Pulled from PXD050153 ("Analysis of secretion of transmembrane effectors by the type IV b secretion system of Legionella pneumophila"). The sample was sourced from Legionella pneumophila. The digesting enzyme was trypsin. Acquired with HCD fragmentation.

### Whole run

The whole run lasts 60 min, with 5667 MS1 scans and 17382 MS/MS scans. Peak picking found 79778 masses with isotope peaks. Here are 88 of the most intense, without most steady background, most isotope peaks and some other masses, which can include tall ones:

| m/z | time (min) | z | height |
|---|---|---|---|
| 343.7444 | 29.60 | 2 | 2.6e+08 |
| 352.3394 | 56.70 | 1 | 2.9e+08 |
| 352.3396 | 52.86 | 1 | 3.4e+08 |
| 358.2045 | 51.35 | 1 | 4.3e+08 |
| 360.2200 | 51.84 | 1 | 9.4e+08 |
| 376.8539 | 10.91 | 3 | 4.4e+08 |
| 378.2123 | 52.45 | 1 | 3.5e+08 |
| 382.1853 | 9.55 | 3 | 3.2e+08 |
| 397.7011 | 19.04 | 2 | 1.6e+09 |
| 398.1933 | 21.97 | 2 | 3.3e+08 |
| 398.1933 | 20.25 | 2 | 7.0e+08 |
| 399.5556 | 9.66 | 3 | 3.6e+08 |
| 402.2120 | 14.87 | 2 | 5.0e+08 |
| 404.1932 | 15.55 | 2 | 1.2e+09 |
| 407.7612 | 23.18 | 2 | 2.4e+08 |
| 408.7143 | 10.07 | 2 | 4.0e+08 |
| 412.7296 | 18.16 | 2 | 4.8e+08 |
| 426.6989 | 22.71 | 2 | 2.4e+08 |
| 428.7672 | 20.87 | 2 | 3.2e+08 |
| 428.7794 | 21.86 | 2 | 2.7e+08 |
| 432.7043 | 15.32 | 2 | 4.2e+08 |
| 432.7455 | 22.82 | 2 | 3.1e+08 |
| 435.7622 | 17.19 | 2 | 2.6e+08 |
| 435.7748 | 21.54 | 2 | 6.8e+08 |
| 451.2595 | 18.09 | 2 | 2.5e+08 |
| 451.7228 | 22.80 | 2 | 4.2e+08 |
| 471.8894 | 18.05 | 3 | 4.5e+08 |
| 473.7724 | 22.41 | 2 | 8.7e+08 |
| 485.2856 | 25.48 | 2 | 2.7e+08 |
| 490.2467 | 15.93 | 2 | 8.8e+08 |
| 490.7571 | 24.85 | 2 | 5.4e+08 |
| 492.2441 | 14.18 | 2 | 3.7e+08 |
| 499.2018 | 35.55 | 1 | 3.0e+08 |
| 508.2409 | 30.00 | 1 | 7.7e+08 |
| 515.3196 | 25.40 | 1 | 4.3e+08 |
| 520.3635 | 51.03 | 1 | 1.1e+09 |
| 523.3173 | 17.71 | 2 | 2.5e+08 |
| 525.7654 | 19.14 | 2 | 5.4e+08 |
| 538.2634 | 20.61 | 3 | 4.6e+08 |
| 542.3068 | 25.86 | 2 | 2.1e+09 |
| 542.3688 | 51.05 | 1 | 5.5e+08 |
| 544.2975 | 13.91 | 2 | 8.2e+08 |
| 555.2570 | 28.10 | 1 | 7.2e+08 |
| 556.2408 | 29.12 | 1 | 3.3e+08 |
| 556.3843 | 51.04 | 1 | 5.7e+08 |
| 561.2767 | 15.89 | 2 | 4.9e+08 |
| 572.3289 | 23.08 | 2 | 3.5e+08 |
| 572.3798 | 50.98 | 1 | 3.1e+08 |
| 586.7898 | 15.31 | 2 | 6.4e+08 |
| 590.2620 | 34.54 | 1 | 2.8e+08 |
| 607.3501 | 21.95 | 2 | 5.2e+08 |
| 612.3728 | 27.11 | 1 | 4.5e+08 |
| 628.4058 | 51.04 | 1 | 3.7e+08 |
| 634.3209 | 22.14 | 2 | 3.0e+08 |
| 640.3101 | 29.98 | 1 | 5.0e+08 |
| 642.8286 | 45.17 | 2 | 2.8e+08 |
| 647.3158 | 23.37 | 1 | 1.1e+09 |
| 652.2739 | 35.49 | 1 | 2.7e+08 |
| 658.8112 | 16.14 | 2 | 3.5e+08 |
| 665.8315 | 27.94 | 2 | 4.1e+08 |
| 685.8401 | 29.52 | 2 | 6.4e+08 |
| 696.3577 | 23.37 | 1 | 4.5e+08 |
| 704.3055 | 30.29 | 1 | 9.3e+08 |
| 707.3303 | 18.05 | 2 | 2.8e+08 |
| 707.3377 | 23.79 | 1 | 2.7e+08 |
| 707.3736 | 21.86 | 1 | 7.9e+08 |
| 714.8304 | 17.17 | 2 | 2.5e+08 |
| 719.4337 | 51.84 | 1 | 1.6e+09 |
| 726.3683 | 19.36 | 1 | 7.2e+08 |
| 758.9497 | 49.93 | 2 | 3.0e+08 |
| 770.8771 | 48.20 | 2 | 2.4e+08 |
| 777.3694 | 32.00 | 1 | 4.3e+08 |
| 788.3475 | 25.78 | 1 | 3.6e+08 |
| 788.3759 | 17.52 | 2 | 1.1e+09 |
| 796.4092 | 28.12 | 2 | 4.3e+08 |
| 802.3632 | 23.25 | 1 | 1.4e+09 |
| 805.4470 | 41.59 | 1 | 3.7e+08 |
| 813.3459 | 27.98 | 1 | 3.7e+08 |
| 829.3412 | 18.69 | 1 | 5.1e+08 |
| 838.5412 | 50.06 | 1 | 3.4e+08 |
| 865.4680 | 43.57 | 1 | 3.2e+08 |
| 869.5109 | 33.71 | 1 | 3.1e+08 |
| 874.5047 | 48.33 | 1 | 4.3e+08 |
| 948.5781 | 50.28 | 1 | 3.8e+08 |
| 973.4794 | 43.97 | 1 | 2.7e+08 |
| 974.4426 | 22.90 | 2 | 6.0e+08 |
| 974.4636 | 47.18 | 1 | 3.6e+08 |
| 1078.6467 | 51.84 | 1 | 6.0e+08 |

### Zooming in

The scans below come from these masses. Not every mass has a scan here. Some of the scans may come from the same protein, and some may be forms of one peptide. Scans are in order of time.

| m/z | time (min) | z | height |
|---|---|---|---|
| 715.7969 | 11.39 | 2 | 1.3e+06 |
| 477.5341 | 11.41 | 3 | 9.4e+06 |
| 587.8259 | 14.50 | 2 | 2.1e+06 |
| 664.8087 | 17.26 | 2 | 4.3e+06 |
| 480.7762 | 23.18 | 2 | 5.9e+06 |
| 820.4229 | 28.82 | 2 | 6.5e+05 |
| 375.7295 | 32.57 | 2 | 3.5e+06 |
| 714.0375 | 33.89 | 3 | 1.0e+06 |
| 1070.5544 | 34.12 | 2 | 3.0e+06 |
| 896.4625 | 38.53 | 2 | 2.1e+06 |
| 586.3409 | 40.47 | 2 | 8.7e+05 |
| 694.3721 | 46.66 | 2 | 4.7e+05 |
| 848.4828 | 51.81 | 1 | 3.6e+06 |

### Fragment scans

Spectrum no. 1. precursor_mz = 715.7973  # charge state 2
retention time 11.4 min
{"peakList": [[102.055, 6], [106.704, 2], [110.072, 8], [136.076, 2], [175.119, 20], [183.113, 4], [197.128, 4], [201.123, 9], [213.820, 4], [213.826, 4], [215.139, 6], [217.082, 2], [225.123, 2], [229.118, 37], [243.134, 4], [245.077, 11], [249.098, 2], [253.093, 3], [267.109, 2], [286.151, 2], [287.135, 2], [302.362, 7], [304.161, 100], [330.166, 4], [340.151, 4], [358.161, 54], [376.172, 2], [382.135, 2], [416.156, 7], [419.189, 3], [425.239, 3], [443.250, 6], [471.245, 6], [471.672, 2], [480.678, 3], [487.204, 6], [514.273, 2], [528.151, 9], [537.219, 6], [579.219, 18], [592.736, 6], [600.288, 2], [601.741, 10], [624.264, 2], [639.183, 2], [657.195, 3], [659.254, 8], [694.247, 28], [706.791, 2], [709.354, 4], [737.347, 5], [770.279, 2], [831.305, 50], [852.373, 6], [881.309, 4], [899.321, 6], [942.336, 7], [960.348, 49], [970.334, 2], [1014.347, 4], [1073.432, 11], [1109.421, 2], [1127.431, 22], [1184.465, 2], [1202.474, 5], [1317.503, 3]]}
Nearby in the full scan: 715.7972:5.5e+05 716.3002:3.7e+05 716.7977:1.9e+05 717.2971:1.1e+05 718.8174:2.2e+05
Leading candidate: LDEIEHDC[+57.0215]DER, almost certain, 99%
Ions assigned: 102.055 [immonium E], 110.072 [immonium H], 175.119 [y1], 201.123 [a2], 215.139 [int EI-CO], 217.082 [int DE-CO], 225.123 [int EI-H2O], 229.118 [b2], 243.134 [int EI], 245.077 [int DE], 249.098 [int EH-H2O], 253.093 [int HD], 267.109 [int EH], 286.151 [y2-H2O], 287.135 [y2-NH3], 304.161 [y2], 330.166 [a3], 340.151 [b3-H2O], 358.161 [b3], 382.135 [int EHD], 416.156 [y6^2], 419.189 [y3], 443.250 [a4], 471.245 [b4], 471.672 [y7-H2O^2], 480.678 [y7^2], 487.204 [int DEIE], 528.151 [int HDC[+57.0215]D], 537.219 [y8^2], 579.219 [y4], 592.736 [y9-H2O^2], 600.288 [b5], 601.741 [y9^2], 659.254 [y10^2], 694.247 [y5], 706.791 [precursor-H2O^2], 709.354 [a6], 737.347 [b6], 831.305 [y6], 852.373 [b7], 942.336 [y7-H2O], 960.348 [y7], 1073.432 [y8], 1109.421 [b9-H2O], 1127.431 [b9], 1184.465 [y9-H2O], 1202.474 [y9], 1317.503 [y10]

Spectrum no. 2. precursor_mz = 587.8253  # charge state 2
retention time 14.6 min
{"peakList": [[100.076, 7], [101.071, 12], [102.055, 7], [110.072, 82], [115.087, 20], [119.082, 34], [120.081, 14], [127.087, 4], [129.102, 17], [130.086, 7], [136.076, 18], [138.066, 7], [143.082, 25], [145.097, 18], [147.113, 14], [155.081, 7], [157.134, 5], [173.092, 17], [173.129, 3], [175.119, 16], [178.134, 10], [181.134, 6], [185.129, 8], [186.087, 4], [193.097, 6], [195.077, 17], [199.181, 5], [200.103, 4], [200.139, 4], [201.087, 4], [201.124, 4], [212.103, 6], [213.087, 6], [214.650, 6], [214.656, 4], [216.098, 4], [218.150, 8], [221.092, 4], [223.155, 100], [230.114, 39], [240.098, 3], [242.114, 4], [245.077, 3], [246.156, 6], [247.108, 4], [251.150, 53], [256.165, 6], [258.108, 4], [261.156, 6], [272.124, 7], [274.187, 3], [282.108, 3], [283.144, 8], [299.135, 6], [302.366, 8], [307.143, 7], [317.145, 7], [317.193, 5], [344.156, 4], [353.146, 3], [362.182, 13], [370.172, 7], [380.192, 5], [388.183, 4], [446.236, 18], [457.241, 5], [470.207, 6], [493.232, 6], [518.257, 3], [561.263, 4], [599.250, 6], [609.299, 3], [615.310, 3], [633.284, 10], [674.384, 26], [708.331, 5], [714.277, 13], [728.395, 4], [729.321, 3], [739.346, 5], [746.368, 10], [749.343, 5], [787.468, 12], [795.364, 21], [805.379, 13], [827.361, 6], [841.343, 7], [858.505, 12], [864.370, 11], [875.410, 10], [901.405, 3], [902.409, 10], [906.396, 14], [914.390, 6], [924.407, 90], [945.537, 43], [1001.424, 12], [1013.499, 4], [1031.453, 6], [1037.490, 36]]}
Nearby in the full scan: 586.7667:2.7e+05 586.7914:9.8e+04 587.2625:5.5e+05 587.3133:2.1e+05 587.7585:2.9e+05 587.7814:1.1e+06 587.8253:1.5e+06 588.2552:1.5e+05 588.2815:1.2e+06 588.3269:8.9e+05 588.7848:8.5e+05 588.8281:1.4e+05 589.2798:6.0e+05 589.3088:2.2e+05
Leading candidate: TQSAISQQIAK, almost certain, 99%
Ions assigned: 101.071 [immonium Q], 129.102 [y1-H2O], 130.086 [y1-NH3], 147.113 [y1], 200.139 [y2-H2O], 201.124 [y2-NH3], 212.103 [b2-H2O], 213.087 [b2-NH3], 218.150 [y2], 230.114 [b2], 299.135 [b3-H2O], 317.145 [b3], 370.172 [b4-H2O], 388.183 [b4], 674.384 [y6], 787.468 [y7], 858.505 [y8], 945.537 [y9]

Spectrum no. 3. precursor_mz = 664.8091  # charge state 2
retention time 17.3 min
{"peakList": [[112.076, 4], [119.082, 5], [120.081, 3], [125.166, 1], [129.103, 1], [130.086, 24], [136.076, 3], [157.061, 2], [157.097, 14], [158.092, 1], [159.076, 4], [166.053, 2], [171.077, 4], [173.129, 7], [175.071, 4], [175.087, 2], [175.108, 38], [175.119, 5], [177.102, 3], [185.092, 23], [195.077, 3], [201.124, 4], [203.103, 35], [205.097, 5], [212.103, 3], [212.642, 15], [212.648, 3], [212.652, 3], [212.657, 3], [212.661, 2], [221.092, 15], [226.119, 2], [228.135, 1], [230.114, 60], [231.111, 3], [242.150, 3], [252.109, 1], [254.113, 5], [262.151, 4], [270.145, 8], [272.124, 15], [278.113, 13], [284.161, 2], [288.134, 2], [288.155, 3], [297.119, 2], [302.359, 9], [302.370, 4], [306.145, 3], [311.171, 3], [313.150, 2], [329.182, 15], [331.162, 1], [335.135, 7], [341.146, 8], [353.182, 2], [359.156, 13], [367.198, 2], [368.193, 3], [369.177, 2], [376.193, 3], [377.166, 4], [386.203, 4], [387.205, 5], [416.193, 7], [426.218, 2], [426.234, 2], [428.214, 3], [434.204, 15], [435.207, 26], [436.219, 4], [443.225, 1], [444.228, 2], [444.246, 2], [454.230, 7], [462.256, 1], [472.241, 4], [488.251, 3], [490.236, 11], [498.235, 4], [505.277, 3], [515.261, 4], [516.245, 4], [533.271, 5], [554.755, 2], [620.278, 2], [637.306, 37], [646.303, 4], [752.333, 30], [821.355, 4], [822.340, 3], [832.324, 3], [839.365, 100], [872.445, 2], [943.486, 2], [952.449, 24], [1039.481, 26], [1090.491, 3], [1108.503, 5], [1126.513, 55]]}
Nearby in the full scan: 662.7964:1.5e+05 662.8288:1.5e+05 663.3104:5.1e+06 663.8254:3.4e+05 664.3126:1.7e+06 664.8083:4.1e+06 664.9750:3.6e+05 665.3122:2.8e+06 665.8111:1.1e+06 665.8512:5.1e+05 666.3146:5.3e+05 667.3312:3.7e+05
Leading candidate: TTSSLSDFNNSR, almost certain, 99%
Ions assigned: 120.081 [immonium F], 157.061 [int SS-H2O], 158.092 [y1-NH3], 173.129 [int SL-CO], 175.071 [int SS], 175.108 [a2], 175.119 [y1], 185.092 [b2-H2O], 201.124 [int SL], 203.103 [b2], 262.151 [y2], 270.145 [int SSL-H2O], 272.124 [b3-H2O], 288.155 [int SSL], 359.156 [b4-H2O], 376.193 [y3], 377.166 [b4], 472.241 [b5-H2O], 490.236 [y4], 554.755 [y10-H2O^2], 620.278 [y5-NH3], 637.306 [y5], 752.333 [y6], 822.340 [y7-NH3], 952.449 [y8], 1039.481 [y9], 1108.503 [y10-H2O], 1126.513 [y10]

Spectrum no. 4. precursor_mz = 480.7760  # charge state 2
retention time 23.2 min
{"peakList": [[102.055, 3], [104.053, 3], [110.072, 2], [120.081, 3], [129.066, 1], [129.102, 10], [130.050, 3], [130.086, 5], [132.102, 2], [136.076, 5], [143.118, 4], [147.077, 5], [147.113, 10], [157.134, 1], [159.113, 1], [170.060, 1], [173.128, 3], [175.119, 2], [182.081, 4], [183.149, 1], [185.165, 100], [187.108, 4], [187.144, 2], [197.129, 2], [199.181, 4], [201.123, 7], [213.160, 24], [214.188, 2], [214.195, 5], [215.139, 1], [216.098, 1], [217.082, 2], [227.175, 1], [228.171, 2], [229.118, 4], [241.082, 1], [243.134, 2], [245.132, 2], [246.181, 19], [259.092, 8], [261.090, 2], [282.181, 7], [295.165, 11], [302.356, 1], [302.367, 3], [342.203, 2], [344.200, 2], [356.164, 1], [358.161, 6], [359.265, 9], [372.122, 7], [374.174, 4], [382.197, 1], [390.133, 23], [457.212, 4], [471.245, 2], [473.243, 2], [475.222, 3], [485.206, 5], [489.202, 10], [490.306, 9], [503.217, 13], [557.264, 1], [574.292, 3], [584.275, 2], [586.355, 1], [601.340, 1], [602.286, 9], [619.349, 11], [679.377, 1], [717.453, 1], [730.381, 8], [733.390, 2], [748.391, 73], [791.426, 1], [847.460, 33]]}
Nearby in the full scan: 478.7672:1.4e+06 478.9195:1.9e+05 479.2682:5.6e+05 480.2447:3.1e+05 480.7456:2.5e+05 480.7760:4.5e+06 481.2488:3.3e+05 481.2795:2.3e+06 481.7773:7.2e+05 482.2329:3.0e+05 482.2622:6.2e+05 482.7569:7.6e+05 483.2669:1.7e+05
Leading candidate: IVEEMIVK, almost certain, 99%
Ions assigned: 102.055 [immonium E], 104.053 [immonium M], 129.102 [y1-H2O], 130.086 [y1-NH3], 147.113 [y1], 185.165 [a2], 201.123 [int VE-CO], 213.160 [b2], 228.171 [y2-H2O], 229.118 [int VE], 241.082 [int EE-H2O], 245.132 [int MI], 246.181 [y2], 259.092 [int EE], 261.090 [int EM], 342.203 [b3], 344.200 [int MIV], 356.164 [int EMI-H2O], 358.161 [int VEE], 359.265 [y3], 372.122 [int EEM-H2O], 374.174 [int EMI], 390.133 [int EEM], 471.245 [b4], 473.243 [int EMIV], 489.202 [int VEEM], 490.306 [y4], 503.217 [int EEMI], 574.292 [a5], 584.275 [b5-H2O], 601.340 [y5-H2O], 602.286 [b5], 619.349 [y5], 730.381 [y6-H2O], 748.391 [y6], 847.460 [y7]

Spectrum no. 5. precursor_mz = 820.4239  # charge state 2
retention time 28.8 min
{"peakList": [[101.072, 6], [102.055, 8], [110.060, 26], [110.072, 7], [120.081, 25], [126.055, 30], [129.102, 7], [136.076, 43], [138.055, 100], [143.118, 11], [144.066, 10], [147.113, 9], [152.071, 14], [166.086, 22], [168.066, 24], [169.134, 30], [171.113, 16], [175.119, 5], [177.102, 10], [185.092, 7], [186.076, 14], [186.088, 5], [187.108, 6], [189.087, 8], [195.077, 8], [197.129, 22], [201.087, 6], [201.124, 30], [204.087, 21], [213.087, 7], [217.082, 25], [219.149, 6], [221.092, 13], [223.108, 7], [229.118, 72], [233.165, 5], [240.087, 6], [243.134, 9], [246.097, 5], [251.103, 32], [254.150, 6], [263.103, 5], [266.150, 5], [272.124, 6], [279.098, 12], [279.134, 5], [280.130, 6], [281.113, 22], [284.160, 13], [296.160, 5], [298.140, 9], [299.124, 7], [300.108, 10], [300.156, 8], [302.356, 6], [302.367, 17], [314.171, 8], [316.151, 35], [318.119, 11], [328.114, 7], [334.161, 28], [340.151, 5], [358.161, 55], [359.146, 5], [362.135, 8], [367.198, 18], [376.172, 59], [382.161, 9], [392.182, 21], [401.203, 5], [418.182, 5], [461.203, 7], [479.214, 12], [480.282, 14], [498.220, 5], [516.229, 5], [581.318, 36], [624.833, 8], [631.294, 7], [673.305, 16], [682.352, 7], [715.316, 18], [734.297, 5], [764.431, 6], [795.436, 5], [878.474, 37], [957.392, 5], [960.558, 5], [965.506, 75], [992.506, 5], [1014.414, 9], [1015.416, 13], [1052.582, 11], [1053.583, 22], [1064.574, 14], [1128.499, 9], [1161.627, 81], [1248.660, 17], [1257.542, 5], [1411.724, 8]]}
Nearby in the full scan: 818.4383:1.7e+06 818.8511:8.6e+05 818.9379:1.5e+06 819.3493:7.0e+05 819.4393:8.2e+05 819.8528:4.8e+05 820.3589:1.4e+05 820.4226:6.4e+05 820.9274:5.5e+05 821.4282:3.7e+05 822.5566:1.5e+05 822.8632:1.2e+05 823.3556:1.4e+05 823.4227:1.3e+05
Leading candidate: VEYSPVSGGGGAVLGYK, almost certain, 99%
Ions assigned: 102.055 [immonium E], 129.102 [y1-H2O], 136.076 [immonium Y], 147.113 [y1], 186.088 [int GGA], 201.124 [a2], 229.118 [b2], 266.150 [int SPV-H2O], 284.160 [int SPV], 367.198 [y3], 392.182 [b3], 461.203 [b4-H2O], 479.214 [b4], 480.282 [y4], 581.318 [y13^2], 624.833 [y14^2], 764.431 [y8], 878.474 [y10], 965.506 [y11], 1064.574 [y12], 1161.627 [y13], 1248.660 [y14], 1411.724 [y15]

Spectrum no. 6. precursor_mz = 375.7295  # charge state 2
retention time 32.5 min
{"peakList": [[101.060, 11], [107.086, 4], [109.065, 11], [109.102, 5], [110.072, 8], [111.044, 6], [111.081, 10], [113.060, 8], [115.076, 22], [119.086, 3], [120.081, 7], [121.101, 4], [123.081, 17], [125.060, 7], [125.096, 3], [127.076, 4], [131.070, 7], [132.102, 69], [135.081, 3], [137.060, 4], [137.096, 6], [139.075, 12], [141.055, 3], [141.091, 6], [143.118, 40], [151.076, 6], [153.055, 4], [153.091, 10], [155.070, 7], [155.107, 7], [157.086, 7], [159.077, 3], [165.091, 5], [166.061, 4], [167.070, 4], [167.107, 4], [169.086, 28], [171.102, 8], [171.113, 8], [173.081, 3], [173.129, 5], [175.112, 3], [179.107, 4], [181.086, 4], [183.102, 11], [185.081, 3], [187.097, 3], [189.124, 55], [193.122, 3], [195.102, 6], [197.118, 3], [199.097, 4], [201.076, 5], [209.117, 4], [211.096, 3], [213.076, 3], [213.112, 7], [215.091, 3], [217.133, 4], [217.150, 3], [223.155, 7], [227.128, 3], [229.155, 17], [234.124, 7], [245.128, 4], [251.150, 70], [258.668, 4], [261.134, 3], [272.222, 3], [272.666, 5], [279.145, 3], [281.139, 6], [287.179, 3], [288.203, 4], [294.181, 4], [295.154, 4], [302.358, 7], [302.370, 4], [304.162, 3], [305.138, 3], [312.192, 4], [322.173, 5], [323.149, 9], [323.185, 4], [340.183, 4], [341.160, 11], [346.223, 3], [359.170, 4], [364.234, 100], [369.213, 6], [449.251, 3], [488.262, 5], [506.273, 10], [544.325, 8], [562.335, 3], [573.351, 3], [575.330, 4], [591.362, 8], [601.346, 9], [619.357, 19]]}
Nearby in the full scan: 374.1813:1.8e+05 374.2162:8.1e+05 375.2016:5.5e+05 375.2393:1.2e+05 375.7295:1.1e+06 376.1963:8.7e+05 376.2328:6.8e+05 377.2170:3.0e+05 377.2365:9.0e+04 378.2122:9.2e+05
Leading candidate: LHLPTGL, more likely than not, 80% or another sequence or form, less likely, 20%
Ions assigned: 110.072 [immonium H], 132.102 [y1], 171.113 [y2-H2O], 189.124 [y2], 223.155 [a2], 251.150 [b2], 272.666 [b5-H2O^2], 294.181 [int LPT-H2O], 312.192 [int LPT], 346.223 [b3-H2O], 364.234 [b3], 369.213 [y4-H2O], 449.251 [int HLPT], 544.325 [b5-H2O], 562.335 [b5], 591.362 [a6], 601.346 [b6-H2O], 619.357 [b6]

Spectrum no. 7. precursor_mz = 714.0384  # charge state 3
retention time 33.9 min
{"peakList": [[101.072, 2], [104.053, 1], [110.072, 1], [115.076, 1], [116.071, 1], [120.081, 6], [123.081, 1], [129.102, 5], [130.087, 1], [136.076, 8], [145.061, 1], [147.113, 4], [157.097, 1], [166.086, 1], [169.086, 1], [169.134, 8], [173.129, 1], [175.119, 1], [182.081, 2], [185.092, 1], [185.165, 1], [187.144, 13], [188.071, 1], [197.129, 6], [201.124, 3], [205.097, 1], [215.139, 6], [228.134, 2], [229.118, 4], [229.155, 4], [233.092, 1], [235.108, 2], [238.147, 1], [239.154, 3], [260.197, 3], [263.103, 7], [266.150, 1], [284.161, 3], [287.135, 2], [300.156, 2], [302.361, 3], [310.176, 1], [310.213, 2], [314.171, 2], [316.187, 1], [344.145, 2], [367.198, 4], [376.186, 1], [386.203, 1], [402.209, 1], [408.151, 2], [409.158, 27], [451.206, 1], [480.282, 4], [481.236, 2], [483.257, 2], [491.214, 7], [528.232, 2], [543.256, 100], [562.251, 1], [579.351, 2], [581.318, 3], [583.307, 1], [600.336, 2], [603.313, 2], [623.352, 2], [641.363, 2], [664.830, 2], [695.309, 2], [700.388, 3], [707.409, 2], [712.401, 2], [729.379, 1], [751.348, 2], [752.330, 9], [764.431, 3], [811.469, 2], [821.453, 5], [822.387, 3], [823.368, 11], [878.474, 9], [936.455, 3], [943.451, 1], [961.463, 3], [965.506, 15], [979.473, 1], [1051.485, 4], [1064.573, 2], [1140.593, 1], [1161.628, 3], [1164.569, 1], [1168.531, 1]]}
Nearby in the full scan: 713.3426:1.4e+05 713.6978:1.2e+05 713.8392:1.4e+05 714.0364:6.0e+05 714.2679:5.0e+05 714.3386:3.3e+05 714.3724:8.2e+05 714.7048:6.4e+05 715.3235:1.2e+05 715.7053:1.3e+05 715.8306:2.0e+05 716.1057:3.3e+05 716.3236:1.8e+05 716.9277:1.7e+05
Against scan 5, the neutral mass is about 500.26 Da heavier. The peaks in common include that scan's y3, y4, y8, y10, y11, y12, y13 and y13^2. Moved by the same mass: that scan's b2 to 729.379 (b7 here), b4 to 979.473 (b9 here).
Leading candidate: TITANVEYSPVSGGGGAVLGYK, almost certain, 99%
Ions assigned: 129.102 [y1-H2O], 130.087 [y1-NH3], 136.076 [immonium Y], 147.113 [y1], 187.144 [a2], 197.129 [b2-H2O], 215.139 [b2], 228.134 [int GAV], 266.150 [int SPV-H2O], 284.161 [int SPV], 287.135 [int TAN], 310.176 [y2], 316.187 [b3], 367.198 [y3], 386.203 [int TANV], 480.282 [y4], 483.257 [y11^2], 579.351 [y5], 581.318 [y13^2], 583.307 [b6-NH3], 600.336 [b6], 707.409 [y7], 729.379 [b7], 764.431 [y8], 821.453 [y9], 878.474 [y10], 961.463 [b9-H2O], 965.506 [y11], 979.473 [b9], 1064.573 [y12], 1161.628 [y13]

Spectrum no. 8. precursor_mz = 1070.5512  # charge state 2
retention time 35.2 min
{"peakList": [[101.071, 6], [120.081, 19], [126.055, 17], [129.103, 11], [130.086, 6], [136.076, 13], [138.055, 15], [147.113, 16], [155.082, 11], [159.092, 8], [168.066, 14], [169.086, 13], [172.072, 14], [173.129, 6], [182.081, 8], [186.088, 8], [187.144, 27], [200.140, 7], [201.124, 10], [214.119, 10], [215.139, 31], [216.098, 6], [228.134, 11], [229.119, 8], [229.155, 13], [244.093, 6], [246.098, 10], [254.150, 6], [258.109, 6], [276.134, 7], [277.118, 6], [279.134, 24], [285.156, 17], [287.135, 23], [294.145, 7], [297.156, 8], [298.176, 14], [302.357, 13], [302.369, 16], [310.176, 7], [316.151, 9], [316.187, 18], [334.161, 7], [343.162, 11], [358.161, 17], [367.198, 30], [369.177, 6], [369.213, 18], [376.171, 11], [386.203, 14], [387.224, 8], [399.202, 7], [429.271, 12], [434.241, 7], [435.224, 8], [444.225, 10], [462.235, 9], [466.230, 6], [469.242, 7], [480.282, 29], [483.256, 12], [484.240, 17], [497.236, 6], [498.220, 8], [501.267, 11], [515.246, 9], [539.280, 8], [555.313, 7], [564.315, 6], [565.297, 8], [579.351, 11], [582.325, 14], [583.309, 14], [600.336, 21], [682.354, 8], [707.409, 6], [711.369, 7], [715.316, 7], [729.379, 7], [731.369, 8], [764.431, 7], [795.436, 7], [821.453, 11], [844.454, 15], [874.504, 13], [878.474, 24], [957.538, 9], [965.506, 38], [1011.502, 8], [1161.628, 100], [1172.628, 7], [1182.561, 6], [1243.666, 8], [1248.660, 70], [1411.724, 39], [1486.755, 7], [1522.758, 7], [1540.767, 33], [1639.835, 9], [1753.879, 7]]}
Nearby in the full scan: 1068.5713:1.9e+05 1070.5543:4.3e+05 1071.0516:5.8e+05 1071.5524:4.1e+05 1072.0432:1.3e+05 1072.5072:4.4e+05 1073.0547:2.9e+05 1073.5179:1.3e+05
The same neutral mass as scan 7, at another charge. Shared peaks include that scan's y5, y7, y8, y9, y10, y11, y11^2 and y13.
Leading candidate: TITANVEYSPVSGGGGAVLGYK, almost certain, 99%
Ions assigned: 129.103 [y1-H2O], 130.086 [y1-NH3], 136.076 [immonium Y], 147.113 [y1], 172.072 [int GGG], 186.088 [int AN], 187.144 [a2], 201.124 [int VE-CO], 214.119 [int NV], 215.139 [b2], 228.134 [int GAV], 229.119 [int VE], 285.156 [int ANV], 287.135 [int TAN], 298.176 [b3-H2O], 310.176 [y2], 316.187 [b3], 343.162 [int NVE], 367.198 [y3], 369.213 [b4-H2O], 386.203 [int TANV], 387.224 [b4], 480.282 [y4], 483.256 [y11^2], 484.240 [b5-NH3], 501.267 [b5], 579.351 [y5], 582.325 [b6-H2O], 583.309 [b6-NH3], 600.336 [b6], 707.409 [y7], 711.369 [b7-H2O], 729.379 [b7], 764.431 [y8], 821.453 [y9], 878.474 [y10], 965.506 [y11], 1161.628 [y13], 1248.660 [y14], 1411.724 [y15], 1522.758 [y16-H2O], 1540.767 [y16], 1639.835 [y17], 1753.879 [y18]

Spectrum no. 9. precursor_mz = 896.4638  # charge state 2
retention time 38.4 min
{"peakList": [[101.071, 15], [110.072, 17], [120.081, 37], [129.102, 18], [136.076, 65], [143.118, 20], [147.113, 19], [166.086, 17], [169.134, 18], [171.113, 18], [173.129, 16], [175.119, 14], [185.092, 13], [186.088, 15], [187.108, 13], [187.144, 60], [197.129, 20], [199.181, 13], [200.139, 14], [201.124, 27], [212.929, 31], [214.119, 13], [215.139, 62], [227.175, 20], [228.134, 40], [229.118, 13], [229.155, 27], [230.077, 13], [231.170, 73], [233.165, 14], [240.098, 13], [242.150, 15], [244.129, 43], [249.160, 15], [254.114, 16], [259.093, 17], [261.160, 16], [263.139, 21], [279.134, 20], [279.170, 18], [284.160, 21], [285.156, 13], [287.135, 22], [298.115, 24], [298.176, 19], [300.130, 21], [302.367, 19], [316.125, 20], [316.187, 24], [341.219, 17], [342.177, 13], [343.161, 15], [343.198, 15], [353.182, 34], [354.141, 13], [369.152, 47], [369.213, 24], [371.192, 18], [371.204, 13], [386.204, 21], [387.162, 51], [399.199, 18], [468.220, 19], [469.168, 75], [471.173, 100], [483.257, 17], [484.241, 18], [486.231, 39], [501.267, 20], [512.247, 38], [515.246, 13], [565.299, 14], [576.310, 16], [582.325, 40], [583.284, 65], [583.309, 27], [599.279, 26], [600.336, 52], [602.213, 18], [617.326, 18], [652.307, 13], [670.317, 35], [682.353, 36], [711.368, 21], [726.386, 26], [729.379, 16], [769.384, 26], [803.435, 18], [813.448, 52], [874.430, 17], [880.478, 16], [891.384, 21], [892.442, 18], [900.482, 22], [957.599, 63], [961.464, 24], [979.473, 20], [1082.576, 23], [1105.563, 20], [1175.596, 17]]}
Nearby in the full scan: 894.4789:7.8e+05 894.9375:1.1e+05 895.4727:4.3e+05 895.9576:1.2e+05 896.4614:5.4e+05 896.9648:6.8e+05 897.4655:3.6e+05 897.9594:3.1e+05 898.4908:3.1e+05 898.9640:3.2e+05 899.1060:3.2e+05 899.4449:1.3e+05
Relative to scan 8, this peptide measures about 348.17 Da lighter. Shared peaks include that scan's b2, b3, b5, b6 and b7. Shifted by that mass: scan 8's y5 to 231.170 (y2 here), y11 to 617.326 (y8 here), y13 to 813.448 (y10 here), y14 to 900.482 (y11 here).
Leading candidate: TITANVEYSPVSGGGGAVL, almost certain, 99%
Ions assigned: 136.076 [immonium Y], 186.088 [int GGA], 187.144 [a2], 197.129 [b2-H2O], 215.139 [b2], 228.134 [int GAV], 231.170 [y2], 244.129 [int VSG], 284.160 [int SPV], 285.156 [int ANV], 287.135 [int TAN], 298.176 [b3-H2O], 316.187 [b3], 341.219 [y4-H2O], 343.161 [int NVE], 369.213 [b4-H2O], 371.192 [int SPVS], 386.204 [int TANV], 483.257 [b5-H2O], 484.241 [b5-NH3], 501.267 [b5], 582.325 [b6-H2O], 583.309 [b6-NH3], 600.336 [b6], 617.326 [y8], 711.368 [b7-H2O], 729.379 [b7], 813.448 [y10], 874.430 [b8-H2O], 892.442 [b8], 900.482 [y11], 961.464 [b9-H2O], 979.473 [b9], 1175.596 [b11]

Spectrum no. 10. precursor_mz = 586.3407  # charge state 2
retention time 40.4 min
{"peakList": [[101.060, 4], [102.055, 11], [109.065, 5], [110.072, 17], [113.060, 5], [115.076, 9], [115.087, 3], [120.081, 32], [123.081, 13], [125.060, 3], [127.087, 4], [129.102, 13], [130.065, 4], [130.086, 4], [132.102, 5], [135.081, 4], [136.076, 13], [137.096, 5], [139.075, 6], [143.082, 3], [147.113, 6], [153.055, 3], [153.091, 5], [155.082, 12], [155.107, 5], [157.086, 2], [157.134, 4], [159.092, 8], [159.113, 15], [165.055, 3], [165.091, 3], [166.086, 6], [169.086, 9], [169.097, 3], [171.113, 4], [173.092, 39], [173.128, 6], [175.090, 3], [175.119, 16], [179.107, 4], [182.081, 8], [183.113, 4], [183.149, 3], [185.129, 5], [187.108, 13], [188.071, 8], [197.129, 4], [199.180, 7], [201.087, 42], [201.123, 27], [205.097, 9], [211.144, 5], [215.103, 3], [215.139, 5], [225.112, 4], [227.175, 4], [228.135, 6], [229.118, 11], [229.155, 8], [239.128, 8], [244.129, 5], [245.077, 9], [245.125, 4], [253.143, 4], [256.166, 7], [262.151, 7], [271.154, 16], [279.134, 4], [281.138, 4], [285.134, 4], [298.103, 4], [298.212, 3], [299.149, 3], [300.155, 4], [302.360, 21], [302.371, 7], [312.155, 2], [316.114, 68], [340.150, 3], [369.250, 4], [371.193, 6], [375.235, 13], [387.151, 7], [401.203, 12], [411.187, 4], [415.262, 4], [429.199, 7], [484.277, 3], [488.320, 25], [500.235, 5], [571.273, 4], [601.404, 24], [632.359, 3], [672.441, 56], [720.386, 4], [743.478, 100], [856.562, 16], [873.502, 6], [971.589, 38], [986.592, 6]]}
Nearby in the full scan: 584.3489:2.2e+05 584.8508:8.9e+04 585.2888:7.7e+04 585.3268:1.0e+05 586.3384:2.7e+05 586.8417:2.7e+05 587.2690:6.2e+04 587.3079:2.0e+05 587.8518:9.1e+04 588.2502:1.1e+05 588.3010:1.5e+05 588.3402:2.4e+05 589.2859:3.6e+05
Leading candidate: AEDIAALIISR, almost certain, 99%
Ions assigned: 102.055 [immonium E], 115.087 [int AA-CO], 143.082 [int AA], 157.134 [int IA-CO], 173.092 [a2], 173.128 [int IS-CO], 175.119 [y1], 183.113 [int IS-H2O], 185.129 [int IA], 199.180 [int LI-CO], 201.087 [b2], 201.123 [int IS], 227.175 [int LI], 229.118 [int DI], 245.077 [int ED], 245.125 [y2-NH3], 256.166 [int IAA], 262.151 [y2], 298.103 [b3-H2O], 298.212 [int ALI], 300.155 [int DIA], 316.114 [b3], 369.250 [int IAAL], 371.193 [int DIAA], 375.235 [y3], 401.203 [a4], 411.187 [b4-H2O], 429.199 [b4], 488.320 [y4], 500.235 [b5], 571.273 [b6], 601.404 [y5], 672.441 [y6], 743.478 [y7], 856.562 [y8], 971.589 [y9]

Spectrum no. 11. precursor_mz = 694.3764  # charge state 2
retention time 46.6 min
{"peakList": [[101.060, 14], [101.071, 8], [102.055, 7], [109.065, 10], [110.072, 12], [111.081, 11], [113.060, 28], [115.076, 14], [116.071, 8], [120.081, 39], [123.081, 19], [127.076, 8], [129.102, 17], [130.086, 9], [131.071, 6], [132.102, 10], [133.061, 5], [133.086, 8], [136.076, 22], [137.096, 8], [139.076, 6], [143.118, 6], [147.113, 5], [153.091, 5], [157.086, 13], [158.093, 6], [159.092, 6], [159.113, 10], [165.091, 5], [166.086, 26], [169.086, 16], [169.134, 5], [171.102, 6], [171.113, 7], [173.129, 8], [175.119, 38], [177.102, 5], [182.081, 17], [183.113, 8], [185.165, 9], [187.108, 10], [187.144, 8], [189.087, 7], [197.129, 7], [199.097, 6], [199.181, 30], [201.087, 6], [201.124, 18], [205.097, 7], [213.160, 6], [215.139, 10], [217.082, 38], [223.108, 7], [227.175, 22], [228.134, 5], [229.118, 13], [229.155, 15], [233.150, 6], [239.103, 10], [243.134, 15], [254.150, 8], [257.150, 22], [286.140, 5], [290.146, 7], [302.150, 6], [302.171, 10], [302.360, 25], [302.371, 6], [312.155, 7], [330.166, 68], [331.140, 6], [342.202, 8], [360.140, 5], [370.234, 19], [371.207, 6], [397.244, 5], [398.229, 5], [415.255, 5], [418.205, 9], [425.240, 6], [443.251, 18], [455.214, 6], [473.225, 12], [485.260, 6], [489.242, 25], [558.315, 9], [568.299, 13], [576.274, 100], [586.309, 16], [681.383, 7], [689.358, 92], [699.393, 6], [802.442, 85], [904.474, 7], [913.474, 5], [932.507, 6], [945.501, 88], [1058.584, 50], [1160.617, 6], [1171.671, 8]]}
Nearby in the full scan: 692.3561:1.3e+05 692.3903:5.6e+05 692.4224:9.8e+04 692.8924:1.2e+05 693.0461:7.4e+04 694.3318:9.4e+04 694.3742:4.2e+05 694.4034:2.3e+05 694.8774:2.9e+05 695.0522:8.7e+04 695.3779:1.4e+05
Leading candidate: TDILE[+14.0157]LLSAQDR, highly likely, 90%
Ions assigned: 101.071 [immonium Q], 158.093 [y1-NH3], 173.129 [int LS-CO], 175.119 [y1], 183.113 [int LS-H2O], 189.087 [a2], 199.181 [int IL-CO], 201.124 [int LS], 217.082 [b2], 227.175 [int IL], 229.118 [int DI], 229.155 [int LE[+14.0157]-CO], 257.150 [int LE[+14.0157]], 290.146 [y2], 302.171 [a3], 312.155 [b3-H2O], 330.166 [b3], 342.202 [int DIL], 370.234 [int ILE[+14.0157]], 415.255 [a4], 418.205 [y3], 425.240 [b4-H2O], 443.251 [b4], 485.260 [int DILE[+14.0157]], 489.242 [y4], 558.315 [a5], 568.299 [b5-H2O], 576.274 [y5], 586.309 [b5], 681.383 [b6-H2O], 689.358 [y6], 699.393 [b6], 802.442 [y7], 945.501 [y8], 1058.584 [y9], 1171.671 [y10]

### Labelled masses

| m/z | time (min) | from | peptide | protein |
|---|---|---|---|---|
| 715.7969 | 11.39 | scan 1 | LDEIEHDC[+57.0215]DER | Putative phosphate transport regulator (A0A129EV21) |
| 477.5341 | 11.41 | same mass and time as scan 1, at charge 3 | LDEIEHDC[+57.0215]DER | Putative phosphate transport regulator (A0A129EV21) |
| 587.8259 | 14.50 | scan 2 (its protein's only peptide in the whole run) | TQSAISQQIAK | LysR family transcriptional regulator (A0A2S6F7S8) (rests on one peptide) |
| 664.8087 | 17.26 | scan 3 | TTSSLSDFNNSR | Outer membrane beta-barrel protein (A0A2S6F1G0) |
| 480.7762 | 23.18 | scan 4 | IVEEMIVK | Putative phosphate transport regulator (A0A129EV21) |
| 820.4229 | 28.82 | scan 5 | VEYSPVSGGGGAVLGYK | Outer membrane beta-barrel protein (A0A2S6F1G0) |
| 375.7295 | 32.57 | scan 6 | LHLPTGL (uncertain) | Putative phosphate transport regulator (A0A129EV21), if the peptide is right |
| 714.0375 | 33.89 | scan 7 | TITANVEYSPVSGGGGAVLGYK | Outer membrane beta-barrel protein (A0A2S6F1G0) |
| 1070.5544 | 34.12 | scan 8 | TITANVEYSPVSGGGGAVLGYK | Outer membrane beta-barrel protein (A0A2S6F1G0) |
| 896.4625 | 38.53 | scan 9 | TITANVEYSPVSGGGGAVL | Outer membrane beta-barrel protein (A0A2S6F1G0) |
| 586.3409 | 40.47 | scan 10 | AEDIAALIISR | Putative phosphate transport regulator (A0A129EV21) |
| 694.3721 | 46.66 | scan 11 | TDILE[+14.0157]LLSAQDR | Putative phosphate transport regulator (A0A129EV21) |
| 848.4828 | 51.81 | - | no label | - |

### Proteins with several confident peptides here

- Scans 1, 4, 10 and 11: 4 peptides of Putative phosphate transport regulator (NCTC12000_00718, A0A129EV21). These scans cover residues 81-92, 97-107 and 155-173 of its 223 residues. Scan 6 may belong here too.
- Scans 3, 5, 7, 8 and 9: 4 peptides of Outer membrane beta-barrel protein (C3928_04380, A0A2S6F1G0). These scans cover residues 53-74 and 216-227 of its 245 residues.